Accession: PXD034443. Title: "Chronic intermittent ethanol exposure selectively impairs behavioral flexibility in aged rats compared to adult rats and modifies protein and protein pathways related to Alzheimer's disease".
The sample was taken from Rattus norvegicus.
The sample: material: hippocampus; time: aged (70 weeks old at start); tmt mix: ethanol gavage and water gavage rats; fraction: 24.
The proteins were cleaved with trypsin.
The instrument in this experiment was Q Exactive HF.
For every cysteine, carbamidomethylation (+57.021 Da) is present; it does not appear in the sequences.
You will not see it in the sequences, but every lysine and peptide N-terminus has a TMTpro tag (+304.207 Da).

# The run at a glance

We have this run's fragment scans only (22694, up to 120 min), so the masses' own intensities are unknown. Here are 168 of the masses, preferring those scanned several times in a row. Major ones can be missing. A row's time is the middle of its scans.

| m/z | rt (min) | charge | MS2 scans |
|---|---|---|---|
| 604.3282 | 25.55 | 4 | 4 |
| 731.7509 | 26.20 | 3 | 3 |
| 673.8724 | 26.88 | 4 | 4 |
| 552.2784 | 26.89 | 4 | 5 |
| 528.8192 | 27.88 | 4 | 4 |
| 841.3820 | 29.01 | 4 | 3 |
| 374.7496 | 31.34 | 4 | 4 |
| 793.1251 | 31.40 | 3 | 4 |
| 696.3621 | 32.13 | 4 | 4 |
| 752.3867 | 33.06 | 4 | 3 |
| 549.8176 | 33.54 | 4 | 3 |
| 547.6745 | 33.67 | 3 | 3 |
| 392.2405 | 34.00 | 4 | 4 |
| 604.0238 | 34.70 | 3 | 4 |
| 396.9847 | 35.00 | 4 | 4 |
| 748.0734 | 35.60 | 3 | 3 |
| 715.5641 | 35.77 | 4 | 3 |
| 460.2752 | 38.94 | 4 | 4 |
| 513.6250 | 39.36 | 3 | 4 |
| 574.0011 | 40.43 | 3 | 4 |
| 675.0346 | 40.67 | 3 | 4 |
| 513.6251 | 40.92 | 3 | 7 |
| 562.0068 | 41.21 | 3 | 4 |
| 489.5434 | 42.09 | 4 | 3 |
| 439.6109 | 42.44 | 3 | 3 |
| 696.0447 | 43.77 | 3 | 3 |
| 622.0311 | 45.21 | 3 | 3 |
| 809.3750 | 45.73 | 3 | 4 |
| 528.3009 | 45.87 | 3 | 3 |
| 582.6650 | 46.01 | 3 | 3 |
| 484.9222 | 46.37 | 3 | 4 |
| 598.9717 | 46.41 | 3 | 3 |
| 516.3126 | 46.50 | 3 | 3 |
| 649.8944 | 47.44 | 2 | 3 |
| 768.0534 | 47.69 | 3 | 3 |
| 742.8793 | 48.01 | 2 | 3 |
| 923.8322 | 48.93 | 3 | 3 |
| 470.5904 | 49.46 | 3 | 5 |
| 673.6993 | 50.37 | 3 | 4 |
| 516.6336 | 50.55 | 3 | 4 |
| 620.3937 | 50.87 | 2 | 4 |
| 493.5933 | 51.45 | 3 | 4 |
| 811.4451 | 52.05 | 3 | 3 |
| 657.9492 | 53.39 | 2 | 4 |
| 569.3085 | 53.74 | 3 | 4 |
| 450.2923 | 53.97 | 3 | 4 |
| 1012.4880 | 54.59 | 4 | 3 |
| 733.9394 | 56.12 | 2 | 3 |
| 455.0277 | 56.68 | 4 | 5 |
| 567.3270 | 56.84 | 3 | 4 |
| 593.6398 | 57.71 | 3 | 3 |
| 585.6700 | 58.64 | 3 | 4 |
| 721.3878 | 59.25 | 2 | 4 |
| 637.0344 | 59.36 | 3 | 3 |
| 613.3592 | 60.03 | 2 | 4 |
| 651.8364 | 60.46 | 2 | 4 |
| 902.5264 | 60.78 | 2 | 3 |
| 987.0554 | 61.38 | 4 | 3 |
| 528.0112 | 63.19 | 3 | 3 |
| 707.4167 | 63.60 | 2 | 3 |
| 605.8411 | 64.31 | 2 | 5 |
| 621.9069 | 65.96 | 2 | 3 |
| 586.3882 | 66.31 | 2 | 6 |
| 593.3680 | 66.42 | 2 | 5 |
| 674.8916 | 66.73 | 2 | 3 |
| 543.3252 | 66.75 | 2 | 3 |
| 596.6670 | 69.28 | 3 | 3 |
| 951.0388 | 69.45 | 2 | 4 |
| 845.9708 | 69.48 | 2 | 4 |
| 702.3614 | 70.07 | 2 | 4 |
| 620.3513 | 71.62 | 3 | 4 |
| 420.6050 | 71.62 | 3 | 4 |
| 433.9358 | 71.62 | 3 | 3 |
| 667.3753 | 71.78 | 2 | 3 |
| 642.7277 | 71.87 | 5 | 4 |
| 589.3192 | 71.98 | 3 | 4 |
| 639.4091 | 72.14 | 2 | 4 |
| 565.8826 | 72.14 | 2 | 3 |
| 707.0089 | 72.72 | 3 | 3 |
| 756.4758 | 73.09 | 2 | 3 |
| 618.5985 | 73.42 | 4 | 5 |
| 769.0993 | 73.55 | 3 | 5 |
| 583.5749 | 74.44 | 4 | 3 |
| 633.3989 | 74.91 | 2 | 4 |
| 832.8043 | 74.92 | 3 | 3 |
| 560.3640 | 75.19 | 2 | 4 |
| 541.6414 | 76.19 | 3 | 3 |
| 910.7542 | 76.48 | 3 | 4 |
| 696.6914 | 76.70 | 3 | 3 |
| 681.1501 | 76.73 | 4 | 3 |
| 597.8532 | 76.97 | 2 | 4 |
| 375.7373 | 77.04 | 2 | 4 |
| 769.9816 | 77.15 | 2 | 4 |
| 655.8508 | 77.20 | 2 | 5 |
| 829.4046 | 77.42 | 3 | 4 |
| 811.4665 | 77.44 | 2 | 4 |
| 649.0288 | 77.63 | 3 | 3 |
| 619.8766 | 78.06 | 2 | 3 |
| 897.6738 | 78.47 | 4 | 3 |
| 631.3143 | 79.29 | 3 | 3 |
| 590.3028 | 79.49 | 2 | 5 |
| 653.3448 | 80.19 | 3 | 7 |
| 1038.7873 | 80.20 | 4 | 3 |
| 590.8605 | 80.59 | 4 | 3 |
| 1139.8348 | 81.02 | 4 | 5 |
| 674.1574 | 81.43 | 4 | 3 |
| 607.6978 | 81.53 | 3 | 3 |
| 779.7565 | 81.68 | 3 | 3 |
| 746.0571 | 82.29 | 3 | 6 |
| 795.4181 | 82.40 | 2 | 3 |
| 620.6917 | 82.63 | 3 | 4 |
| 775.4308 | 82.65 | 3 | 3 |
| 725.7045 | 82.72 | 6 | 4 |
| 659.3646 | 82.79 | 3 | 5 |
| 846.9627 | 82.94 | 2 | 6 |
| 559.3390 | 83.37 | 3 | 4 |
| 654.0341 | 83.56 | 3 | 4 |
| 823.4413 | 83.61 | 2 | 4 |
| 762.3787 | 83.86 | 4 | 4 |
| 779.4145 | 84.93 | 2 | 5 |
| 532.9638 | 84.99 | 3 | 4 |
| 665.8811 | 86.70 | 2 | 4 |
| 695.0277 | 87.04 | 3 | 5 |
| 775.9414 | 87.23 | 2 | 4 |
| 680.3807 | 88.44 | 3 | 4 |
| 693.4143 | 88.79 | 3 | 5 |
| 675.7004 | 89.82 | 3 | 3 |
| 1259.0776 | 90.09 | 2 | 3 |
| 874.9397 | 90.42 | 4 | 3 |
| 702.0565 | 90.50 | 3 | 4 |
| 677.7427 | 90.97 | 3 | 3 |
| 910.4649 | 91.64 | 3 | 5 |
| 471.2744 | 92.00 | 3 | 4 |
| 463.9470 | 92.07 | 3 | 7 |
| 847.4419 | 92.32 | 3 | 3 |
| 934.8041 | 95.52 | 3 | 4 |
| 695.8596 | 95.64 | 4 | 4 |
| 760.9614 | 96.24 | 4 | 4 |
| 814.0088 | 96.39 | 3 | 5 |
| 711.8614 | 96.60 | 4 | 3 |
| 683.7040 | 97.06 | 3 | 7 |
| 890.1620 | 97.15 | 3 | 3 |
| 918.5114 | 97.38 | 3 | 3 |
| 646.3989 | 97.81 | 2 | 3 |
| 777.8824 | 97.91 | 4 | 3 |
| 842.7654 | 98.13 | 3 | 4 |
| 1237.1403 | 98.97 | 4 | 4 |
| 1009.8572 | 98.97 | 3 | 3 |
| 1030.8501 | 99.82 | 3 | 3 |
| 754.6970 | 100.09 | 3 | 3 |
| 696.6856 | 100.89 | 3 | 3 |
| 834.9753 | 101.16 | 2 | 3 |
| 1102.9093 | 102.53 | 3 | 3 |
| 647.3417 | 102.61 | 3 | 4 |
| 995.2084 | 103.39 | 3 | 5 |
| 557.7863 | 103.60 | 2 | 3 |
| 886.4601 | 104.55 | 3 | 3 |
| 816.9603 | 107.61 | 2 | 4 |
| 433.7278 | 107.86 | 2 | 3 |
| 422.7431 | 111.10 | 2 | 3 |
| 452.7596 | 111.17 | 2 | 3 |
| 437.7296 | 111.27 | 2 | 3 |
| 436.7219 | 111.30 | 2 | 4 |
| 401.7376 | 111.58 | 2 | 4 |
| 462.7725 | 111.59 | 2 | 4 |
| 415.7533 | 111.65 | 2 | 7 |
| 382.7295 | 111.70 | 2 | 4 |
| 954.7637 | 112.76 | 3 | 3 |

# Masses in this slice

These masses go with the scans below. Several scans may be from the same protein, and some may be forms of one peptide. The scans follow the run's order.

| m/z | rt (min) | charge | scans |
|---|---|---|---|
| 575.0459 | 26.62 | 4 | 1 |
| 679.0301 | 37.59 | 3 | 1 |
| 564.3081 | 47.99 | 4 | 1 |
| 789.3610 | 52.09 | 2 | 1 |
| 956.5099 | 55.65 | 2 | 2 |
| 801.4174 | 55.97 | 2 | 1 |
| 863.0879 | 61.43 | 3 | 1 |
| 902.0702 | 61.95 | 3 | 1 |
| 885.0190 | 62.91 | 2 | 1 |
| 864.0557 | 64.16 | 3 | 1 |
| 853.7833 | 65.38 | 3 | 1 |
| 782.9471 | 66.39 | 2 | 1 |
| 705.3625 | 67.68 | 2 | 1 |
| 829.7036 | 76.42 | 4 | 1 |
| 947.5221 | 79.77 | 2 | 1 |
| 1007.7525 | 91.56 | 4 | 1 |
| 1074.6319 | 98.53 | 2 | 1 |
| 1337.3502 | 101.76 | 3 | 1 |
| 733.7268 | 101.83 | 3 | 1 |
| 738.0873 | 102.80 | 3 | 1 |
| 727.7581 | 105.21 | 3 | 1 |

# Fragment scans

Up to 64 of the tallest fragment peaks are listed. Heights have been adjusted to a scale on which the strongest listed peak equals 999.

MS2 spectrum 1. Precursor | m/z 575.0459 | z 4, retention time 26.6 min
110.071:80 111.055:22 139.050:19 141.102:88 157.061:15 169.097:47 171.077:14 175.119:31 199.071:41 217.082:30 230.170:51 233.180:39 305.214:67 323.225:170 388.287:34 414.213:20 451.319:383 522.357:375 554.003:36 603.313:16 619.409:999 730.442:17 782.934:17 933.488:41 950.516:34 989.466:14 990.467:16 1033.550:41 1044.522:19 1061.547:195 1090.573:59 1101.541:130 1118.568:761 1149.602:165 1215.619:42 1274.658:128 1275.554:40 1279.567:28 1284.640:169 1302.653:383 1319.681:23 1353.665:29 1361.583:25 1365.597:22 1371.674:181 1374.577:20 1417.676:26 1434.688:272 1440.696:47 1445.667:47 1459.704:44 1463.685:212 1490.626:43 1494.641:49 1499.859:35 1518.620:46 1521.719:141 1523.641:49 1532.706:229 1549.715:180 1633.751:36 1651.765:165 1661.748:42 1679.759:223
Proposed peptide: CRPNTQGPSCSEPAK
Assignment confidence: 99%
Other possibilities: nothing close
Protein: Laminin subunit alpha-5 (Lama5, F1MAN8)
Annotation:
  141.10 internal PA-CO
  169.10 internal PA
  199.07 internal SE-H2O
  217.08 internal SE
  305.21 whole tag
  451.32 y1
  522.36 y2
  619.41 y3
  730.44 y4-H2O
  933.49 b5
  1033.55 a6
  1044.52 b6-NH3
  1061.55 b6
  1090.57 a7
  1101.54 b7-NH3
  1118.57 b7
  1215.62 b8
  1274.66 a9
  1284.64 b9-H2O
  1302.65 b9
  1445.67 b10-NH3
  1521.72 a11
  1549.72 b11

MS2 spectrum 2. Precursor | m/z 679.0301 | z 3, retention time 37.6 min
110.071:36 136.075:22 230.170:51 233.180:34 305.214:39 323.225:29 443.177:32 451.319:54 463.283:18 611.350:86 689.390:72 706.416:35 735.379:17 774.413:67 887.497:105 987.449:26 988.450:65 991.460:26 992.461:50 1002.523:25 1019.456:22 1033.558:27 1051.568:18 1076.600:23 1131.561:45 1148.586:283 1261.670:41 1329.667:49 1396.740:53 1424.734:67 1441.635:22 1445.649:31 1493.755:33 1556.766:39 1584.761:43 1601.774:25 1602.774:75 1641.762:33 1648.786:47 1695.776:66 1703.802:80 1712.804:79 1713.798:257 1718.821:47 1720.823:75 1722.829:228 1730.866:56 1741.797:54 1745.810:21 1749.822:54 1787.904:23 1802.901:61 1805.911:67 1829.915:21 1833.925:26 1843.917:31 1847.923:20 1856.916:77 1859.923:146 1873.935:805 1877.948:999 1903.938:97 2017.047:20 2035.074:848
Proposed peptide: SASRPTEDLYCK
Assignment confidence: 99%
Other possibilities: nothing close
Protein: Laminin subunit alpha-5 (Lama5, F1MAN8)
Annotation:
  136.08 Y immonium
  305.21 whole tag
  451.32 y1
  463.28 b2
  611.35 y2
  689.39 b4-NH3
  706.42 b4
  774.41 y3
  887.50 y4
  1002.52 y5
  1033.56 b7
  1131.56 y6
  1148.59 b8
  1261.67 b9
  1329.67 y8
  1396.74 a10
  1424.73 b10
  1556.77 a11
  1584.76 b11
  2035.07 parent

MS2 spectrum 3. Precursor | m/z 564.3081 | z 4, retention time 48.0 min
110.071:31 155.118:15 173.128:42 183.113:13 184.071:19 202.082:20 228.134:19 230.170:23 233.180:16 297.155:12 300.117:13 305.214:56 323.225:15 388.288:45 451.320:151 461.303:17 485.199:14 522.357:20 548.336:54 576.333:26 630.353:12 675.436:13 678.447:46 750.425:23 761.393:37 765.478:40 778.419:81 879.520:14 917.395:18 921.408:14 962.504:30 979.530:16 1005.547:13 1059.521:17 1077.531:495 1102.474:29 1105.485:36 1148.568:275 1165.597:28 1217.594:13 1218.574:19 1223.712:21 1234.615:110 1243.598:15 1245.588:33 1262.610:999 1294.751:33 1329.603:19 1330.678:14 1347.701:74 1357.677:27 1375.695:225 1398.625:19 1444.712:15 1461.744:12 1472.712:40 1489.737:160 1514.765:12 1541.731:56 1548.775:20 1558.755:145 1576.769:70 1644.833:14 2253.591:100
Proposed peptide: RDAMPSDANLNSINK
Assignment confidence: 99%
Other possibilities: nothing close
Protein: Protein phosphatase 3 catalytic subunit alpha (Ppp3ca, P63329)
Annotation:
  184.07 internal NS-H2O
  202.08 internal NS
  228.13 internal NL
  300.12 internal PSD
  305.21 whole tag
  451.32 y1
  485.20 internal PSDAN
  548.34 y2-NH3
  630.35 b3-NH3
  678.45 y3
  750.43 a4
  761.39 b4-NH3
  765.48 y4
  778.42 b4
  879.52 y5
  962.50 b6
  1059.52 b7-H2O
  1077.53 b7
  1148.57 b8
  1234.62 a9
  1245.59 b9-NH3
  1262.61 b9
  1347.70 a10
  1357.68 b10-H2O
  1375.70 b10
  1461.74 a11
  1472.71 b11-NH3
  1489.74 b11
  1548.78 a12
  1558.76 b12-H2O
  1576.77 b12

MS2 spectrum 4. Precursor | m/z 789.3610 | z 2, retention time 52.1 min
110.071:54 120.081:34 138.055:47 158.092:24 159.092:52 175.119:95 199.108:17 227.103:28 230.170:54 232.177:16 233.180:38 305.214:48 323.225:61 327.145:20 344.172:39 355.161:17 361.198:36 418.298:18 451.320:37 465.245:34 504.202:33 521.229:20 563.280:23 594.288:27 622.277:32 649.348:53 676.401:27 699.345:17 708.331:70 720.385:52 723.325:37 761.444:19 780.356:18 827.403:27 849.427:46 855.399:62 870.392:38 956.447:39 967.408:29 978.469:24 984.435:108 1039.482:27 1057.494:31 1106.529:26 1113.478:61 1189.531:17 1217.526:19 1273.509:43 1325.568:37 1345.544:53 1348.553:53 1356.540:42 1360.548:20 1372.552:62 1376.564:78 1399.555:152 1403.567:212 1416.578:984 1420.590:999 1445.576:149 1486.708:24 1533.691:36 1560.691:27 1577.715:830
Proposed peptide: CENFTTCWR
Assignment confidence: 99%
Other possibilities: nothing close
Protein: Dystonin (Dst, A0A8I5ZQD4)
Annotation:
  120.08 F immonium
  158.09 y1-NH3
  159.09 W immonium
  175.12 y1
  305.21 whole tag
  344.17 y2-NH3
  361.20 y2
  465.25 b1
  504.20 y3-NH3
  521.23 y3
  594.29 b2
  622.28 y4
  708.33 b3
  723.33 y5
  780.36 parent-H2O 2+
  827.40 a4
  855.40 b4
  870.39 y6
  956.45 b5
  967.41 y7-NH3
  984.44 y7
  1039.48 b6-H2O
  1057.49 b6
  1113.48 y8
  1189.53 a7
  1217.53 b7
  1577.72 parent

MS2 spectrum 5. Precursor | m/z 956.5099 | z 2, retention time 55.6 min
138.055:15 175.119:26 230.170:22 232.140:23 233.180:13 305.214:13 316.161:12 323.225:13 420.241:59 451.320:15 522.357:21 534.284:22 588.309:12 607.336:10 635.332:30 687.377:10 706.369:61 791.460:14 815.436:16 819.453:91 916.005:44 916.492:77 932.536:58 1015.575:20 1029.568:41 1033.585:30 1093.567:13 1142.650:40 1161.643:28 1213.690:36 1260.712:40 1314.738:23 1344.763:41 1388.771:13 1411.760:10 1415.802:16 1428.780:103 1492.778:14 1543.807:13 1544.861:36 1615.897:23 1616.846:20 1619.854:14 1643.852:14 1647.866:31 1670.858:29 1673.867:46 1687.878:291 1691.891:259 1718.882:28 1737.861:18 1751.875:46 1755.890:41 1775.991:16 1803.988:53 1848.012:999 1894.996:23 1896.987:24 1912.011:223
Proposed peptide: DNTALLTQVQTTM(+15.99)R
Assignment confidence: 99%
Other possibilities: nothing close
Protein: Dynactin subunit 2 (Dctn2, Q6AYH5)
Annotation:
  175.12 y1
  305.21 whole tag
  420.24 b1
  534.28 b2
  588.31 y5-CH4SO
  607.34 a3
  635.33 b3
  687.38 y6-CH4SO
  706.37 b4
  791.46 a5
  815.44 y7-CH4SO
  819.45 b5
  932.54 b6
  1015.58 b7-H2O
  1029.57 y9-CH4SO
  1033.59 b7
  1093.57 y9
  1142.65 y10-CH4SO
  1161.64 b8
  1213.69 y11-CH4SO
  1260.71 b9
  1314.74 y12-CH4SO
  1388.77 b10
  1428.78 y13-CH4SO
  1492.78 y13
  1912.01 parent

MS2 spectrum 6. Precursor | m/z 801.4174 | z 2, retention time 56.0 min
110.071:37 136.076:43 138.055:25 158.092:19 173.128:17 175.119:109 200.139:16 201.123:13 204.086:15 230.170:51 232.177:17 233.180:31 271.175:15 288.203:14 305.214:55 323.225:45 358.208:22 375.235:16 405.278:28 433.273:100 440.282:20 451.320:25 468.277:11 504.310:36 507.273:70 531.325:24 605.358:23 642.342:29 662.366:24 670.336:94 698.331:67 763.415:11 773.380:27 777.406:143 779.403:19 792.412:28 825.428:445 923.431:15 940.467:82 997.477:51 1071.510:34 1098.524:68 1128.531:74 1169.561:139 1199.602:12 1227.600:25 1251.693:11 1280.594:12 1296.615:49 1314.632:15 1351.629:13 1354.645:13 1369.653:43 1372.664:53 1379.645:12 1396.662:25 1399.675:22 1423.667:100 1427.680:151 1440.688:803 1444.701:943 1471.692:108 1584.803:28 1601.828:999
Proposed peptide: QATGDYMGVSLR
Assignment confidence: 99%
Other possibilities: nothing close
Protein: Laminin subunit alpha-5 (Lama5, F1MAN8)
Annotation:
  136.08 Y immonium
  158.09 y1-NH3
  175.12 y1
  271.18 y2-NH3
  288.20 y2
  305.21 whole tag
  358.21 y3-NH3
  375.24 y3
  405.28 a1
  433.27 b1
  504.31 b2
  531.33 y5
  605.36 b3
  777.41 b5
  792.41 parent-H2O 2+
  825.43 y7
  940.47 b6
  997.48 y9
  1071.51 b7
  1098.52 y10
  1128.53 b8
  1169.56 y11
  1199.60 a9
  1227.60 b9
  1296.62 b10-H2O
  1314.63 b10
  1601.83 parent

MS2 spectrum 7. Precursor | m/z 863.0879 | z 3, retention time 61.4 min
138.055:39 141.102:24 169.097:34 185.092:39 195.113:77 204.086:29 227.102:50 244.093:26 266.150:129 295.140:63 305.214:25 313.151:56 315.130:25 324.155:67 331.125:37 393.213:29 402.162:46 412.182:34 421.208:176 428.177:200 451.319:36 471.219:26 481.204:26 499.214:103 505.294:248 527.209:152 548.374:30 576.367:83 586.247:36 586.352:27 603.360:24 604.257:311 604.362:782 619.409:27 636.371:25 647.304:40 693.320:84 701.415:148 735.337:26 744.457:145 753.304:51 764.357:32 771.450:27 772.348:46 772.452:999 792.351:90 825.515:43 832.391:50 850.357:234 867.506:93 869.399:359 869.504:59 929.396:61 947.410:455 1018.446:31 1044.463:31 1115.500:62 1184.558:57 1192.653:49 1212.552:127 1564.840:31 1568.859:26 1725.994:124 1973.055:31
Proposed peptide: EAVPAPPPEPEGQDPPAPSQDAS
Assignment confidence: 90%
Other possibilities: nothing close
Protein: Biorientation of chromosomes in cell division protein 1 (Bod1, Q6AYJ2)
Annotation:
  141.10 internal PA-CO
  169.10 internal PA
  185.09 internal PS
  195.11 internal PP
  227.10 internal PE
  244.09 internal QD
  266.15 internal PAP
  295.14 internal PSQ-H2O
  305.21 whole tag
  313.15 internal PSQ
  315.13 internal EGQ
  324.16 internal PPE
  331.13 internal SQD
  402.16 y4-H2O
  412.18 internal PEGQ
  421.21 internal PPPE
  428.18 internal PSQD
  499.21 internal PSQDA
  505.29 b2
  527.21 internal PEGQD
  576.37 a3
  586.25 y6-H2O
  586.35 b3-H2O
  604.26 y6
  604.36 b3
  647.30 internal PPPEPE
  701.42 b4
  744.46 a5
  772.35 y8
  772.45 b5
  869.40 y9
  869.50 b6
  1192.65 b9

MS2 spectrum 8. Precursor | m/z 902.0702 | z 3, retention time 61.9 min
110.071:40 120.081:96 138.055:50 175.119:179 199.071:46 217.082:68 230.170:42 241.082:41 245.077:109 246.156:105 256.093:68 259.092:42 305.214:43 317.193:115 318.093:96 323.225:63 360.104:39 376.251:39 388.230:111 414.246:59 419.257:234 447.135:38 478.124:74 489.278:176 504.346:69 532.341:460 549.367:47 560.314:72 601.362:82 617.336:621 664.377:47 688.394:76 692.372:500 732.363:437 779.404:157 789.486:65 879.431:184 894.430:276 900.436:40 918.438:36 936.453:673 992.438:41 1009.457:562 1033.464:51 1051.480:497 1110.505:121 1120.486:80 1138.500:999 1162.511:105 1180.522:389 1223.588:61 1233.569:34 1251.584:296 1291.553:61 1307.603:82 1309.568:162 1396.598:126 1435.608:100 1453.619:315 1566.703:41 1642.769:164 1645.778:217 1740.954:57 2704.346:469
Proposed peptide: NICSDDELGSEEDGFDGATAAAR
Assignment confidence: 99%
Other possibilities: nothing close
Protein: Protein phosphatase 3 catalytic subunit alpha (Ppp3ca, P63329)
Annotation:
  120.08 F immonium
  175.12 y1
  199.07 internal SE-H2O
  217.08 internal SE
  241.08 internal EE-H2O
  245.08 internal DE
  246.16 y2
  259.09 internal EE
  305.21 whole tag
  317.19 y3
  318.09 internal SDD
  360.10 internal DDE
  388.23 y4
  419.26 b1
  447.14 internal SDDE
  478.12 internal CSDD
  489.28 y5
  504.35 a2
  532.34 b2
  560.31 y6
  617.34 y7
  664.38 a3
  692.37 b3
  732.36 y8
  779.40 b4
  879.43 y9
  894.43 b5
  918.44 y10-H2O
  936.45 y10
  992.44 b6-NH3
  1009.46 b6
  1033.46 y11-H2O
  1051.48 y11
  1110.51 a7
  1120.49 b7-H2O
  1138.50 b7
  1162.51 y12-H2O
  1180.52 y12
  1223.59 a8
  1233.57 b8-H2O
  1251.58 b8
  1291.55 y13-H2O
  1309.57 y13
  1396.60 y14
  1435.61 y15-H2O
  1453.62 y15
  1566.70 y16

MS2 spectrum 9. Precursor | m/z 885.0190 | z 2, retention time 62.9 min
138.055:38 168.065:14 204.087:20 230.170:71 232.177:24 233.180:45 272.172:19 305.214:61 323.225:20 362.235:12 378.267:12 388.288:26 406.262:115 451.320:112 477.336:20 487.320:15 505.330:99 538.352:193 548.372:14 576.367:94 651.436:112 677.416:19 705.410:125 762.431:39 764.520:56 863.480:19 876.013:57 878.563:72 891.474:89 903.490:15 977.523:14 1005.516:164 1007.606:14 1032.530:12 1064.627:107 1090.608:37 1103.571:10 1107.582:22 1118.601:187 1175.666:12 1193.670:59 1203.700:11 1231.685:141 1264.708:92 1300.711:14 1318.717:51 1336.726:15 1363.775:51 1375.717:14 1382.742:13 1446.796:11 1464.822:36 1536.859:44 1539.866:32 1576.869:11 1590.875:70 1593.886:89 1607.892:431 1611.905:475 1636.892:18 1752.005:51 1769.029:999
Proposed peptide: TVAEGENLLSK
Assignment confidence: 99%
Other possibilities: nothing close
Protein: Dystonin (Dst, A0A8I5ZQD4)
Annotation:
  305.21 whole tag
  378.27 a1
  406.26 b1
  451.32 y1
  477.34 a2
  487.32 b2-H2O
  505.33 b2
  538.35 y2
  548.37 a3
  576.37 b3
  651.44 y3
  677.42 a4
  705.41 b4
  762.43 b5
  764.52 y4
  863.48 a6
  876.01 parent-H2O 2+
  878.56 y5
  891.47 b6
  977.52 a7
  1005.52 b7
  1007.61 y6
  1064.63 y7
  1090.61 a8
  1118.60 b8
  1175.67 y8-H2O
  1193.67 y8
  1231.69 b9
  1264.71 y9
  1300.71 b10-H2O
  1318.72 b10
  1363.78 y10
  1769.03 parent

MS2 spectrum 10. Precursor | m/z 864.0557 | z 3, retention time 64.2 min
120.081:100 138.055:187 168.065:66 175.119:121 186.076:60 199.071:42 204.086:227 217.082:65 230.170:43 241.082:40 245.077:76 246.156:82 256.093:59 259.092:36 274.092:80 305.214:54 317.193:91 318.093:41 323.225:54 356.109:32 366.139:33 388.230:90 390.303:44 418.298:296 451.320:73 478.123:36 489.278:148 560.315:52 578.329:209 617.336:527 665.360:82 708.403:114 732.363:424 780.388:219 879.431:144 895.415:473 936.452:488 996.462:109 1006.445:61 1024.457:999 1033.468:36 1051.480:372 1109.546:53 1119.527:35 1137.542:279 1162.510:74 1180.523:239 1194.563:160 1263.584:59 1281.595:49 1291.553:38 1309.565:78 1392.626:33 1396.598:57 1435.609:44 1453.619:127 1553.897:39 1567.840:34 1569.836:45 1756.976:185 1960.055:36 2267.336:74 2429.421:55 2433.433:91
Compared with scan 8, the neutral mass is about 114.04 Da lighter. Recurring here: that scan's y8, y9, y10, y11, y12, y13, y14 and y15. Moved by the same mass: that scan's b2 to 418.30 (b1 here), b3 to 578.33 (b2 here), b4 to 665.36 (b3 here), b5 to 780.39 (b4 here), b6 to 895.42 (b5 here).
Proposed peptide: ICSDDELGSEEDGFDGATAAAR
Assignment confidence: 99%
Other possibilities: nothing close
Protein: Protein phosphatase 3 catalytic subunit alpha (Ppp3ca, P63329)
Annotation:
  120.08 F immonium
  175.12 y1
  199.07 internal SE-H2O
  217.08 internal SE
  241.08 internal EE-H2O
  245.08 internal DE
  246.16 y2
  259.09 internal EE
  305.21 whole tag
  317.19 y3
  318.09 internal SDD
  388.23 y4
  390.30 a1
  418.30 b1
  478.12 internal CSDD
  489.28 y5
  560.32 y6
  578.33 b2
  617.34 y7
  665.36 b3
  732.36 y8
  780.39 b4
  879.43 y9
  895.42 b5
  936.45 y10
  996.46 a6
  1006.45 b6-H2O
  1024.46 b6
  1033.47 y11-H2O
  1051.48 y11
  1109.55 a7
  1119.53 b7-H2O
  1137.54 b7
  1162.51 y12-H2O
  1180.52 y12
  1194.56 b8
  1263.58 b9-H2O
  1281.60 b9
  1291.55 y13-H2O
  1309.57 y13
  1392.63 b10-H2O
  1396.60 y14
  1435.61 y15-H2O
  1453.62 y15

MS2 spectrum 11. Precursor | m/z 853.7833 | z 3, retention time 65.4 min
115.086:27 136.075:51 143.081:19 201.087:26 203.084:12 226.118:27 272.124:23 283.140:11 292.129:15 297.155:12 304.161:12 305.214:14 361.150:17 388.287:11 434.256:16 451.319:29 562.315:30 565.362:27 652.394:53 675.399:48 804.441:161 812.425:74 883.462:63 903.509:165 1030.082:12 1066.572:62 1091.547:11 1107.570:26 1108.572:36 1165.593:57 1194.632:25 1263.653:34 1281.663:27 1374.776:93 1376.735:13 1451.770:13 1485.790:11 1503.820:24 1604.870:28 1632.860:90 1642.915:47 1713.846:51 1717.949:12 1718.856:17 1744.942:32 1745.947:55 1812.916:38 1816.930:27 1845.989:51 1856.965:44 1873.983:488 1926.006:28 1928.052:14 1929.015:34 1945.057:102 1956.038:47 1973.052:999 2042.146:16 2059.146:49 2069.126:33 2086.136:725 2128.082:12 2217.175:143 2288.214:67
Proposed peptide: EQLEVYQSLGPQACSNK
Assignment confidence: 99%
Other possibilities: nothing close
Protein: Dystonin (Dst, A0A8I5ZQD4)
Annotation:
  136.08 Y immonium
  283.14 internal GPQ
  297.16 internal PQA
  305.21 whole tag
  434.26 b1
  451.32 y1
  562.32 b2
  565.36 y2
  652.39 y3
  675.40 b3
  804.44 b4
  812.43 y4
  883.46 y5
  903.51 b5
  1066.57 b6
  1091.55 y7-NH3
  1108.57 y7
  1165.59 y8
  1194.63 b7
  1263.65 b8-H2O
  1281.66 b8
  1376.74 b9-H2O
  1451.77 b10

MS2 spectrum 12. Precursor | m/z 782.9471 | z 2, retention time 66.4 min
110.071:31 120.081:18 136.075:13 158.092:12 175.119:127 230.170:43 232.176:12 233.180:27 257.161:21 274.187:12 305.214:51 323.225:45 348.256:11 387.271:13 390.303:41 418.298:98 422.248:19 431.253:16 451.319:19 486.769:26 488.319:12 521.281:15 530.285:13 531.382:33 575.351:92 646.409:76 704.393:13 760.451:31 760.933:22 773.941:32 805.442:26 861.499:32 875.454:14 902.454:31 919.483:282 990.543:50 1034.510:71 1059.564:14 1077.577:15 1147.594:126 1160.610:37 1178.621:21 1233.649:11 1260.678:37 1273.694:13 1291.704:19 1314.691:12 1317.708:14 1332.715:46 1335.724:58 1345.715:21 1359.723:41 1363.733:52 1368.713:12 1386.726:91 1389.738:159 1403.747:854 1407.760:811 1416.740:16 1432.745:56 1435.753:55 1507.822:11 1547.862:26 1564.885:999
Proposed peptide: LLDNTESTLVR
Assignment confidence: 99%
Other possibilities: nothing close
Protein: Laminin subunit alpha-5 (Lama5, F1MAN8)
Annotation:
  158.09 y1-NH3
  175.12 y1
  257.16 y2-NH3
  274.19 y2
  305.21 whole tag
  387.27 y3
  390.30 a1
  418.30 b1
  488.32 y4
  531.38 b2
  575.35 y5
  646.41 b3
  704.39 y6
  760.45 b4
  773.94 parent-H2O 2+
  805.44 y7
  861.50 b5
  902.45 y8-NH3
  919.48 y8
  990.54 b6
  1034.51 y9
  1059.56 b7-H2O
  1077.58 b7
  1147.59 y10
  1160.61 b8-H2O
  1178.62 b8
  1273.69 b9-H2O
  1291.70 b9
  1564.89 parent

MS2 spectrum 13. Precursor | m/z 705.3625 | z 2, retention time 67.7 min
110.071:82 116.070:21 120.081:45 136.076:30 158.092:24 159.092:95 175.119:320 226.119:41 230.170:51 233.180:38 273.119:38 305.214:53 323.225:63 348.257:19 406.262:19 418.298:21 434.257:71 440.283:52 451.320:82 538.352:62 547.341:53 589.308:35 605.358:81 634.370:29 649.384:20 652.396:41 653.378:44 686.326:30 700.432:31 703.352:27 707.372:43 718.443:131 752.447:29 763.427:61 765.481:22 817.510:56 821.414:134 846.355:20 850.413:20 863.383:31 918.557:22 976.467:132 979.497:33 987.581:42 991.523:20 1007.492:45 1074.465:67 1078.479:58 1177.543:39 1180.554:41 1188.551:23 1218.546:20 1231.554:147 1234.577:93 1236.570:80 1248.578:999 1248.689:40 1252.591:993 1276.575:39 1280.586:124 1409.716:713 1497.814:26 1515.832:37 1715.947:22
Proposed peptide: ELCNWLDR
Assignment confidence: 99%
Other possibilities: nothing close
Protein: Dystonin (Dst, A0A8I5ZQD4)
Annotation:
  158.09 y1-NH3
  159.09 W immonium
  175.12 y1
  273.12 y2-NH3
  305.21 whole tag
  406.26 a1
  434.26 b1
  547.34 b2
  589.31 y4
  686.33 y5-NH3
  703.35 y5
  707.37 b3
  821.41 b4
  846.36 y6-NH3
  863.38 y6
  976.47 y7
  979.50 a5
  1007.49 b5
  1409.72 parent

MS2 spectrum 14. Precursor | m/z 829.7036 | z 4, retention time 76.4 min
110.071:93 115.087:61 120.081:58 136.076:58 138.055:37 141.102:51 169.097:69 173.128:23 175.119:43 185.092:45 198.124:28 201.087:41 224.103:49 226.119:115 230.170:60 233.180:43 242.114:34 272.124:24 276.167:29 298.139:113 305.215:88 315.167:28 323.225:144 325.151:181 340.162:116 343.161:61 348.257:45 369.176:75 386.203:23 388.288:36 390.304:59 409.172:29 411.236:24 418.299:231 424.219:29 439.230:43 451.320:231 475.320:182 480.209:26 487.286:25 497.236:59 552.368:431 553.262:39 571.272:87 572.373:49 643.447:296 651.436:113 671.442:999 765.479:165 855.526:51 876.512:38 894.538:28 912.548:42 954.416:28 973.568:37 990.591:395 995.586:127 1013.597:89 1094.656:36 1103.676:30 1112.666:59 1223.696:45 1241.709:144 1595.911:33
Proposed peptide: LGPVPSGTVEPAEAQSATSELPQNVTK
Assignment confidence: 99%
Other possibilities: nothing close
Protein: RNA binding motif protein 26 (Rbm26, D3ZRC3)
Annotation:
  141.10 internal PA-CO
  169.10 internal PA
  185.09 internal PS
  198.12 internal PQ-CO
  201.09 internal AE
  224.10 internal PSG-H2O
  226.12 internal PQ
  242.11 internal PSG
  272.12 internal AEA
  298.14 internal EPA
  305.22 whole tag
  315.17 internal NVT
  340.16 internal PQN
  343.16 internal PSGT
  369.18 internal PAEA
  390.30 a1
  418.30 b1
  439.23 internal PQNV
  451.32 y1
  475.32 b2
  487.29 y6-NH3 2+
  497.24 internal PAEAQ
  552.37 y2
  571.27 internal PSGTVE
  572.37 b3
  643.45 a4
  651.44 y3
  671.44 b4
  765.48 y4
  855.53 b6
  876.51 y5-NH3
  894.54 b7-H2O
  912.55 b7
  973.57 y6-NH3
  990.59 y6
  995.59 b8-H2O
  1013.60 b8
  1094.66 b9-H2O
  1103.68 y7
  1112.67 b9
  1223.70 b10-H2O
  1241.71 b10

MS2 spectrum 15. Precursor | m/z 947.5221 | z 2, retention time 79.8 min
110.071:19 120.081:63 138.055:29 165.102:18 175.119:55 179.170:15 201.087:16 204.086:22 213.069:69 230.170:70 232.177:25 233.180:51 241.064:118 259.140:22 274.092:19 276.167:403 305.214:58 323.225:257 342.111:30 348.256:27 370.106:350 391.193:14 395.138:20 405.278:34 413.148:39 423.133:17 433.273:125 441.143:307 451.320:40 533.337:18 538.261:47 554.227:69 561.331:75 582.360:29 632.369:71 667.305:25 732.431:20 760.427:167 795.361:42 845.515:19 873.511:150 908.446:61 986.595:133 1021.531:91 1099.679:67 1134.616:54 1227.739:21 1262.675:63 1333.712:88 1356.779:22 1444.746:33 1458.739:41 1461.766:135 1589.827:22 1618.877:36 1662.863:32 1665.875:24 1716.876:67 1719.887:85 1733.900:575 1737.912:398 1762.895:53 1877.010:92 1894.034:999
Proposed peptide: QQAQILLQEFDTR
Assignment confidence: 99%
Other possibilities: nothing close
Protein: Dystonin (Dst, A0A8I5ZQD4)
Annotation:
  120.08 F immonium
  175.12 y1
  259.14 y2-NH3
  276.17 y2
  305.21 whole tag
  391.19 y3
  405.28 a1
  433.27 b1
  533.34 a2
  538.26 y4
  561.33 b2
  632.37 b3
  667.31 y5
  732.43 a4
  760.43 b4
  795.36 y6
  845.52 a5
  873.51 b5
  908.45 y7
  986.60 b6
  1021.53 y8
  1099.68 b7
  1134.62 y9
  1227.74 b8
  1262.68 y10
  1333.71 y11
  1356.78 b9
  1444.75 y12-NH3
  1461.77 y12
  1618.88 b11
  1894.03 parent

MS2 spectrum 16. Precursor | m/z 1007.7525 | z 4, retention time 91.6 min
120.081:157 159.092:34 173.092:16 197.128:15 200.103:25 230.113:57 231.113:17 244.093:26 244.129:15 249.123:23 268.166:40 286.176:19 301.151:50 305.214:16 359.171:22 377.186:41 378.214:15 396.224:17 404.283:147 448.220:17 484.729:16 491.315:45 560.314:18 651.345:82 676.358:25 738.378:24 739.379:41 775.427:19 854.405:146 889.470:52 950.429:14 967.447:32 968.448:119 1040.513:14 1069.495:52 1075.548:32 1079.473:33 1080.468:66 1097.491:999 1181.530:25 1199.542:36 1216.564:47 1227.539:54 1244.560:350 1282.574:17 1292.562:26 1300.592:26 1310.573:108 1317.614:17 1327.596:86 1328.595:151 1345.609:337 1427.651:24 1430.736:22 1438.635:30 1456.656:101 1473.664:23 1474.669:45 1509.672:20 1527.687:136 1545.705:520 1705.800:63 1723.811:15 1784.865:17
Proposed peptide: QQDVNWLGQGLIQSAAANTCTQGLEHDLDSINAR
Assignment confidence: 60%
Other possibilities: nothing close
Protein: Dystonin (Dst, A0A8I5ZQD4), if the peptide is right
Annotation:
  159.09 W immonium
  305.21 whole tag
  560.31 y5
  676.36 b3
  775.43 b4
  889.47 b5
  1040.51 y9
  1075.55 b6
  1430.74 b10

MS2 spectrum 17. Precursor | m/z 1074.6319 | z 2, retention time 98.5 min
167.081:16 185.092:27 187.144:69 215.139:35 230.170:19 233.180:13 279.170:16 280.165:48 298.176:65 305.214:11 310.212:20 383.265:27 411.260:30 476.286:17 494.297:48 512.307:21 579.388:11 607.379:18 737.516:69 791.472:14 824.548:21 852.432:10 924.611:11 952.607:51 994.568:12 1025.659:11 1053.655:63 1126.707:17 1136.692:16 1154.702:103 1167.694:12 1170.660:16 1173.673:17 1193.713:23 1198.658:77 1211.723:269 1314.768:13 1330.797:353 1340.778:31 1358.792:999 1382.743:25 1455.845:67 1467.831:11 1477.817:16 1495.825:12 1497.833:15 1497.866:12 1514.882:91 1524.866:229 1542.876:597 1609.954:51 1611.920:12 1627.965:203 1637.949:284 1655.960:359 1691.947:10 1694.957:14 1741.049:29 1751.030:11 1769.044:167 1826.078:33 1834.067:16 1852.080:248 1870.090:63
Proposed peptide: KSQTTGFPSLITIF
Assignment confidence: 99%
Other possibilities: nothing close
Protein: Protein phosphatase 3 catalytic subunit alpha (Ppp3ca, P63329) (or a close relative)
Annotation:
  167.08 internal PS-H2O
  185.09 internal PS
  187.14 internal IT-CO
  215.14 internal IT
  279.17 y2
  280.17 internal PSL-H2O
  298.18 internal PSL
  305.21 whole tag
  411.26 internal PSLI
  512.31 internal PSLIT
  737.52 b1
  824.55 b2
  924.61 a3
  952.61 b3
  994.57 y9
  1025.66 a4
  1053.66 b4
  1126.71 a5
  1136.69 b5-H2O
  1154.70 b5
  1193.71 b6-H2O
  1211.72 b6
  1330.80 a7
  1340.78 b7-H2O
  1358.79 b7
  1455.85 b8
  1514.88 a9
  1524.87 b9-H2O
  1542.88 b9
  1627.97 a10
  1637.95 b10-H2O
  1655.96 b10
  1741.05 a11
  1751.03 b11-H2O
  1769.04 b11
  1852.08 b12-H2O
  1870.09 b12

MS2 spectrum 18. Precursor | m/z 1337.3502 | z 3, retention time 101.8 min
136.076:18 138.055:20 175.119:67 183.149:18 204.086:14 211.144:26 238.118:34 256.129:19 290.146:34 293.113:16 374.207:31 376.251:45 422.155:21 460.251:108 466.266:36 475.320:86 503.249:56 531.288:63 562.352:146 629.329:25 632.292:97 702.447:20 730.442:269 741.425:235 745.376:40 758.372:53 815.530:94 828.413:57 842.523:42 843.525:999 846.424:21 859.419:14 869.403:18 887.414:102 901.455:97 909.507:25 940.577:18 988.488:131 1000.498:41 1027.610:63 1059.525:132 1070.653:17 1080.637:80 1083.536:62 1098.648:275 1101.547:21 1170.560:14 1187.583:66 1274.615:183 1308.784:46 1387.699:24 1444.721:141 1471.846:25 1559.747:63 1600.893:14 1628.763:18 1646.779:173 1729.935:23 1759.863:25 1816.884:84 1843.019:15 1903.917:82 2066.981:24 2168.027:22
Proposed peptide: AVSPAIPSAPLYEEITYSGISDGLSQASCPLAGLDR
Assignment confidence: 99%
Other possibilities: nothing close
Protein: E3 ubiquitin-protein ligase MGRN1 (Mgrn1, Q5XIQ4)
Annotation:
  136.08 Y immonium
  175.12 y1
  183.15 internal IP-CO
  211.14 internal IP
  238.12 internal SPA-H2O
  256.13 internal SPA
  290.15 y2
  293.11 internal YE
  374.21 internal PLY
  376.25 b1
  422.16 internal YEE
  460.25 y4
  466.27 internal PAIPS
  475.32 b2
  503.25 internal PLYE
  531.29 y5
  562.35 b3
  629.33 internal PSAPLY
  632.29 internal PLYEE
  702.45 a5
  730.44 b5
  741.43 y7
  745.38 internal PLYEEI
  815.53 a6
  843.53 b6
  901.46 y8
  940.58 b7
  988.49 y9
  1027.61 b8
  1059.53 y10
  1070.65 a9
  1080.64 b9-H2O
  1098.65 b9
  1170.56 y11-NH3
  1187.58 y11
  1274.62 y12
  1308.78 b11
  1387.70 y13
  1444.72 y14
  1471.85 b12
  1559.75 y15
  1600.89 b13
  1628.76 y16-H2O
  1646.78 y16
  1729.94 b14
  1759.86 y17
  1816.88 y18
  1843.02 b15
  1903.92 y19
  2066.98 y20
  2168.03 y21

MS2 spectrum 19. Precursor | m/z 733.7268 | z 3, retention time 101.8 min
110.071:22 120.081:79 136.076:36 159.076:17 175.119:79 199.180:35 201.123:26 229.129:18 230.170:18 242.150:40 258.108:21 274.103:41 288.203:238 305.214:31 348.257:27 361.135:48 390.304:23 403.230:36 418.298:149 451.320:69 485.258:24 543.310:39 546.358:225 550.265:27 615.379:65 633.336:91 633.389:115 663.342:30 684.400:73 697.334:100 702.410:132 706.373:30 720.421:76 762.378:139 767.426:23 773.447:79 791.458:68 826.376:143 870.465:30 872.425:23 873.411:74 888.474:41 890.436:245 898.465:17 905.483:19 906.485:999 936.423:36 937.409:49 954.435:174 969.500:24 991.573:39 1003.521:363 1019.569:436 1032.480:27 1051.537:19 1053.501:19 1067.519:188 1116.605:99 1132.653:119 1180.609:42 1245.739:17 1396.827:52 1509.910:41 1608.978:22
Proposed peptide: IQSSADLIIQEFM(+15.99)DLR
Assignment confidence: 99%
Other possibilities: nothing close
Protein: Dystonin (Dst, A0A8I5ZQD4)
Annotation:
  120.08 F immonium
  159.08 internal SA
  175.12 y1
  242.15 internal IQ
  258.11 internal QE
  274.10 internal SAD
  288.20 y2
  305.21 whole tag
  361.14 internal SSAD
  390.30 a1
  403.23 y3
  418.30 b1
  546.36 b2
  550.27 y4
  615.38 b3-H2O
  633.34 y5-CH4SO
  633.39 b3
  697.33 y5
  702.41 b4-H2O
  720.42 b4
  762.38 y6-CH4SO
  773.45 b5-H2O
  791.46 b5
  826.38 y6
  888.47 b6-H2O
  890.44 y7-CH4SO
  906.49 b6
  936.42 y7-H2O
  937.41 y7-NH3
  954.44 y7
  991.57 a7
  1003.52 y8-CH4SO
  1019.57 b7
  1067.52 y8
  1116.61 y9-CH4SO
  1132.65 b8
  1180.61 y9
  1245.74 b9

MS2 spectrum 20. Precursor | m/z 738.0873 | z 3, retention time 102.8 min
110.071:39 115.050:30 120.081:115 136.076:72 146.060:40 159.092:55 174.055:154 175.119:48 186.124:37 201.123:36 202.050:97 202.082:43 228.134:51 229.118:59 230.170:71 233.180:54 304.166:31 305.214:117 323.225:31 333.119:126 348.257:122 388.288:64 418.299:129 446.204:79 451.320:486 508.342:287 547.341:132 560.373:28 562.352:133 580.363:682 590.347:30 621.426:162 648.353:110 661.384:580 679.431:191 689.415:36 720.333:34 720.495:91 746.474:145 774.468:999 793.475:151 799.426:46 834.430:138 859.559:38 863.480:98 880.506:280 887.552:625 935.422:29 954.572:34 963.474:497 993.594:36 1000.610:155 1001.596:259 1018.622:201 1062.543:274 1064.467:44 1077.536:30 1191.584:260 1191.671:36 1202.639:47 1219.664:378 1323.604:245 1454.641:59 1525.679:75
Proposed peptide: IENLLNW(+31.99)LSNVEK
Assignment confidence: 90%
Other possibilities: nothing close
Protein: Dystonin (Dst, A0A8I5ZQD4)
Annotation:
  159.09 W immonium
  201.12 internal LS
  202.08 internal SN
  228.13 internal NL
  229.12 internal VE
  305.21 whole tag
  333.12 internal NW(+31.99)
  418.30 b1
  446.20 internal LNW(+31.99)
  451.32 y1
  547.34 b2
  562.35 y2-H2O
  580.36 y2
  661.38 b3
  679.43 y3
  746.47 a4
  774.47 b4
  793.48 y4
  859.56 a5
  863.48 y5-NH3
  880.51 y5
  887.55 b5
  993.59 y6
  1001.60 b6
  1191.67 a7
  1202.64 b7-NH3
  1219.66 b7

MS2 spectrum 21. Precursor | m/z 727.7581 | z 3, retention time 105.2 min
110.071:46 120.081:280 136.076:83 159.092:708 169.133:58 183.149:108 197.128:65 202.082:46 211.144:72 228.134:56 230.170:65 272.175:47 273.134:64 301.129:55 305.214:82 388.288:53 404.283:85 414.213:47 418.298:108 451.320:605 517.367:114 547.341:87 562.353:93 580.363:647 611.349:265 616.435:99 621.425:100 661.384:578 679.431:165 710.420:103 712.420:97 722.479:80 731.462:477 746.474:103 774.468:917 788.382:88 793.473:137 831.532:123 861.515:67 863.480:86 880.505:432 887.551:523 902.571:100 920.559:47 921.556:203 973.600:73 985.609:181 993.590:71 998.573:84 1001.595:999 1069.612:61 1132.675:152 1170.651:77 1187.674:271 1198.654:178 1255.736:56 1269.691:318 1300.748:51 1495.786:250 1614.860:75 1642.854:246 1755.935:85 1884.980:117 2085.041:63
Proposed peptide: IENLLNWLSNVEK with an M+1 precursor
Assignment confidence: 99%
Other possibilities: nothing close
Protein: Dystonin (Dst, A0A8I5ZQD4)
Annotation:
  159.09 W immonium
  202.08 internal SN
  228.13 internal NL
  273.13 internal NW-CO
  301.13 internal NW
  305.21 whole tag
  414.21 internal LNW
  418.30 b1
  451.32 y1
  547.34 b2
  562.35 y2-H2O
  580.36 y2
  661.38 b3
  679.43 y3
  746.47 a4
  774.47 b4
  793.47 y4
  863.48 y5-NH3
  880.51 y5
  887.55 b5
  973.60 a6
  993.59 y6
  1001.60 b6
  1170.65 b7-NH3
  1187.67 b7
  1300.75 b8

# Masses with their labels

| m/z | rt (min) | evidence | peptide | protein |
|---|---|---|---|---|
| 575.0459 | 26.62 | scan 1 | CRPNTQGPSCSEPAK | Lama5 |
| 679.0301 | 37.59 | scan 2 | SASRPTEDLYCK | Lama5 |
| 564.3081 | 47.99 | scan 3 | RDAMPSDANLNSINK | Ppp3ca |
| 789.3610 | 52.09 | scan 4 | CENFTTCWR | Dst |
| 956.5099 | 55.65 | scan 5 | DNTALLTQVQTTM(+15.99)R | Dctn2 |
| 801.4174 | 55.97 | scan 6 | QATGDYMGVSLR | Lama5 |
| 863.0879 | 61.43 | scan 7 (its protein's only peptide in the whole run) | EAVPAPPPEPEGQDPPAPSQDAS | Bod1 (rests on one peptide) |
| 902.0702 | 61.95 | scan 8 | NICSDDELGSEEDGFDGATAAAR | Ppp3ca |
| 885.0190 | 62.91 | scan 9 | TVAEGENLLSK | Dst |
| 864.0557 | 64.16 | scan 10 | ICSDDELGSEEDGFDGATAAAR | Ppp3ca |
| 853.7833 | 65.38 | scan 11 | EQLEVYQSLGPQACSNK | Dst |
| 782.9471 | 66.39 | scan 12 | LLDNTESTLVR | Lama5 |
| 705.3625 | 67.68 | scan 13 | ELCNWLDR | Dst |
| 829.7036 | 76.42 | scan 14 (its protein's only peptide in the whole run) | LGPVPSGTVEPAEAQSATSELPQNVTK | Rbm26 (rests on one peptide) |
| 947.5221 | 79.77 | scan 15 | QQAQILLQEFDTR | Dst |
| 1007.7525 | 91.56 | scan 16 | QQDVNWLGQGLIQSAAANTCTQGLEHDLDSINAR (uncertain) | Dst, if the peptide is right |
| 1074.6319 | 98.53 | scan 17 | KSQTTGFPSLITIF | Ppp3ca (or a close relative) |
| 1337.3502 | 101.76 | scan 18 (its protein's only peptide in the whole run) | AVSPAIPSAPLYEEITYSGISDGLSQASCPLAGLDR | Mgrn1 (rests on one peptide) |
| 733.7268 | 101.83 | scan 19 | IQSSADLIIQEFM(+15.99)DLR | Dst |
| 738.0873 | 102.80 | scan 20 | IENLLNW(+31.99)LSNVEK | Dst |
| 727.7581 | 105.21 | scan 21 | IENLLNWLSNVEK with an M+1 precursor | Dst |

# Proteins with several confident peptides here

- Scans 1, 2, 6 and 12: 4 peptides of Laminin subunit alpha-5 (Lama5, F1MAN8). These scans cover residues 76-87, 854-868, 2265-2275 and 2789-2800 of its 3713 residues.
- Scans 3, 8, 10 and 17: 4 peptides of Protein phosphatase 3 catalytic subunit alpha (Ppp3ca, P63329). These scans cover residues 293-306, 370-392 and 487-501 of its 521 residues. 1 of the peptides could also come from a close relative.
- Scans 4, 9, 11, 13, 15, 19, 20 and 21: 7 peptides of Dystonin (Dst, A0A8I5ZQD4). These scans cover residues 351-359, 1566-1581, 3867-3879, 4759-4771, 4999-5009, 5176-5192 and 5823-5830 of its 7701 residues. Scan 16 may belong here too.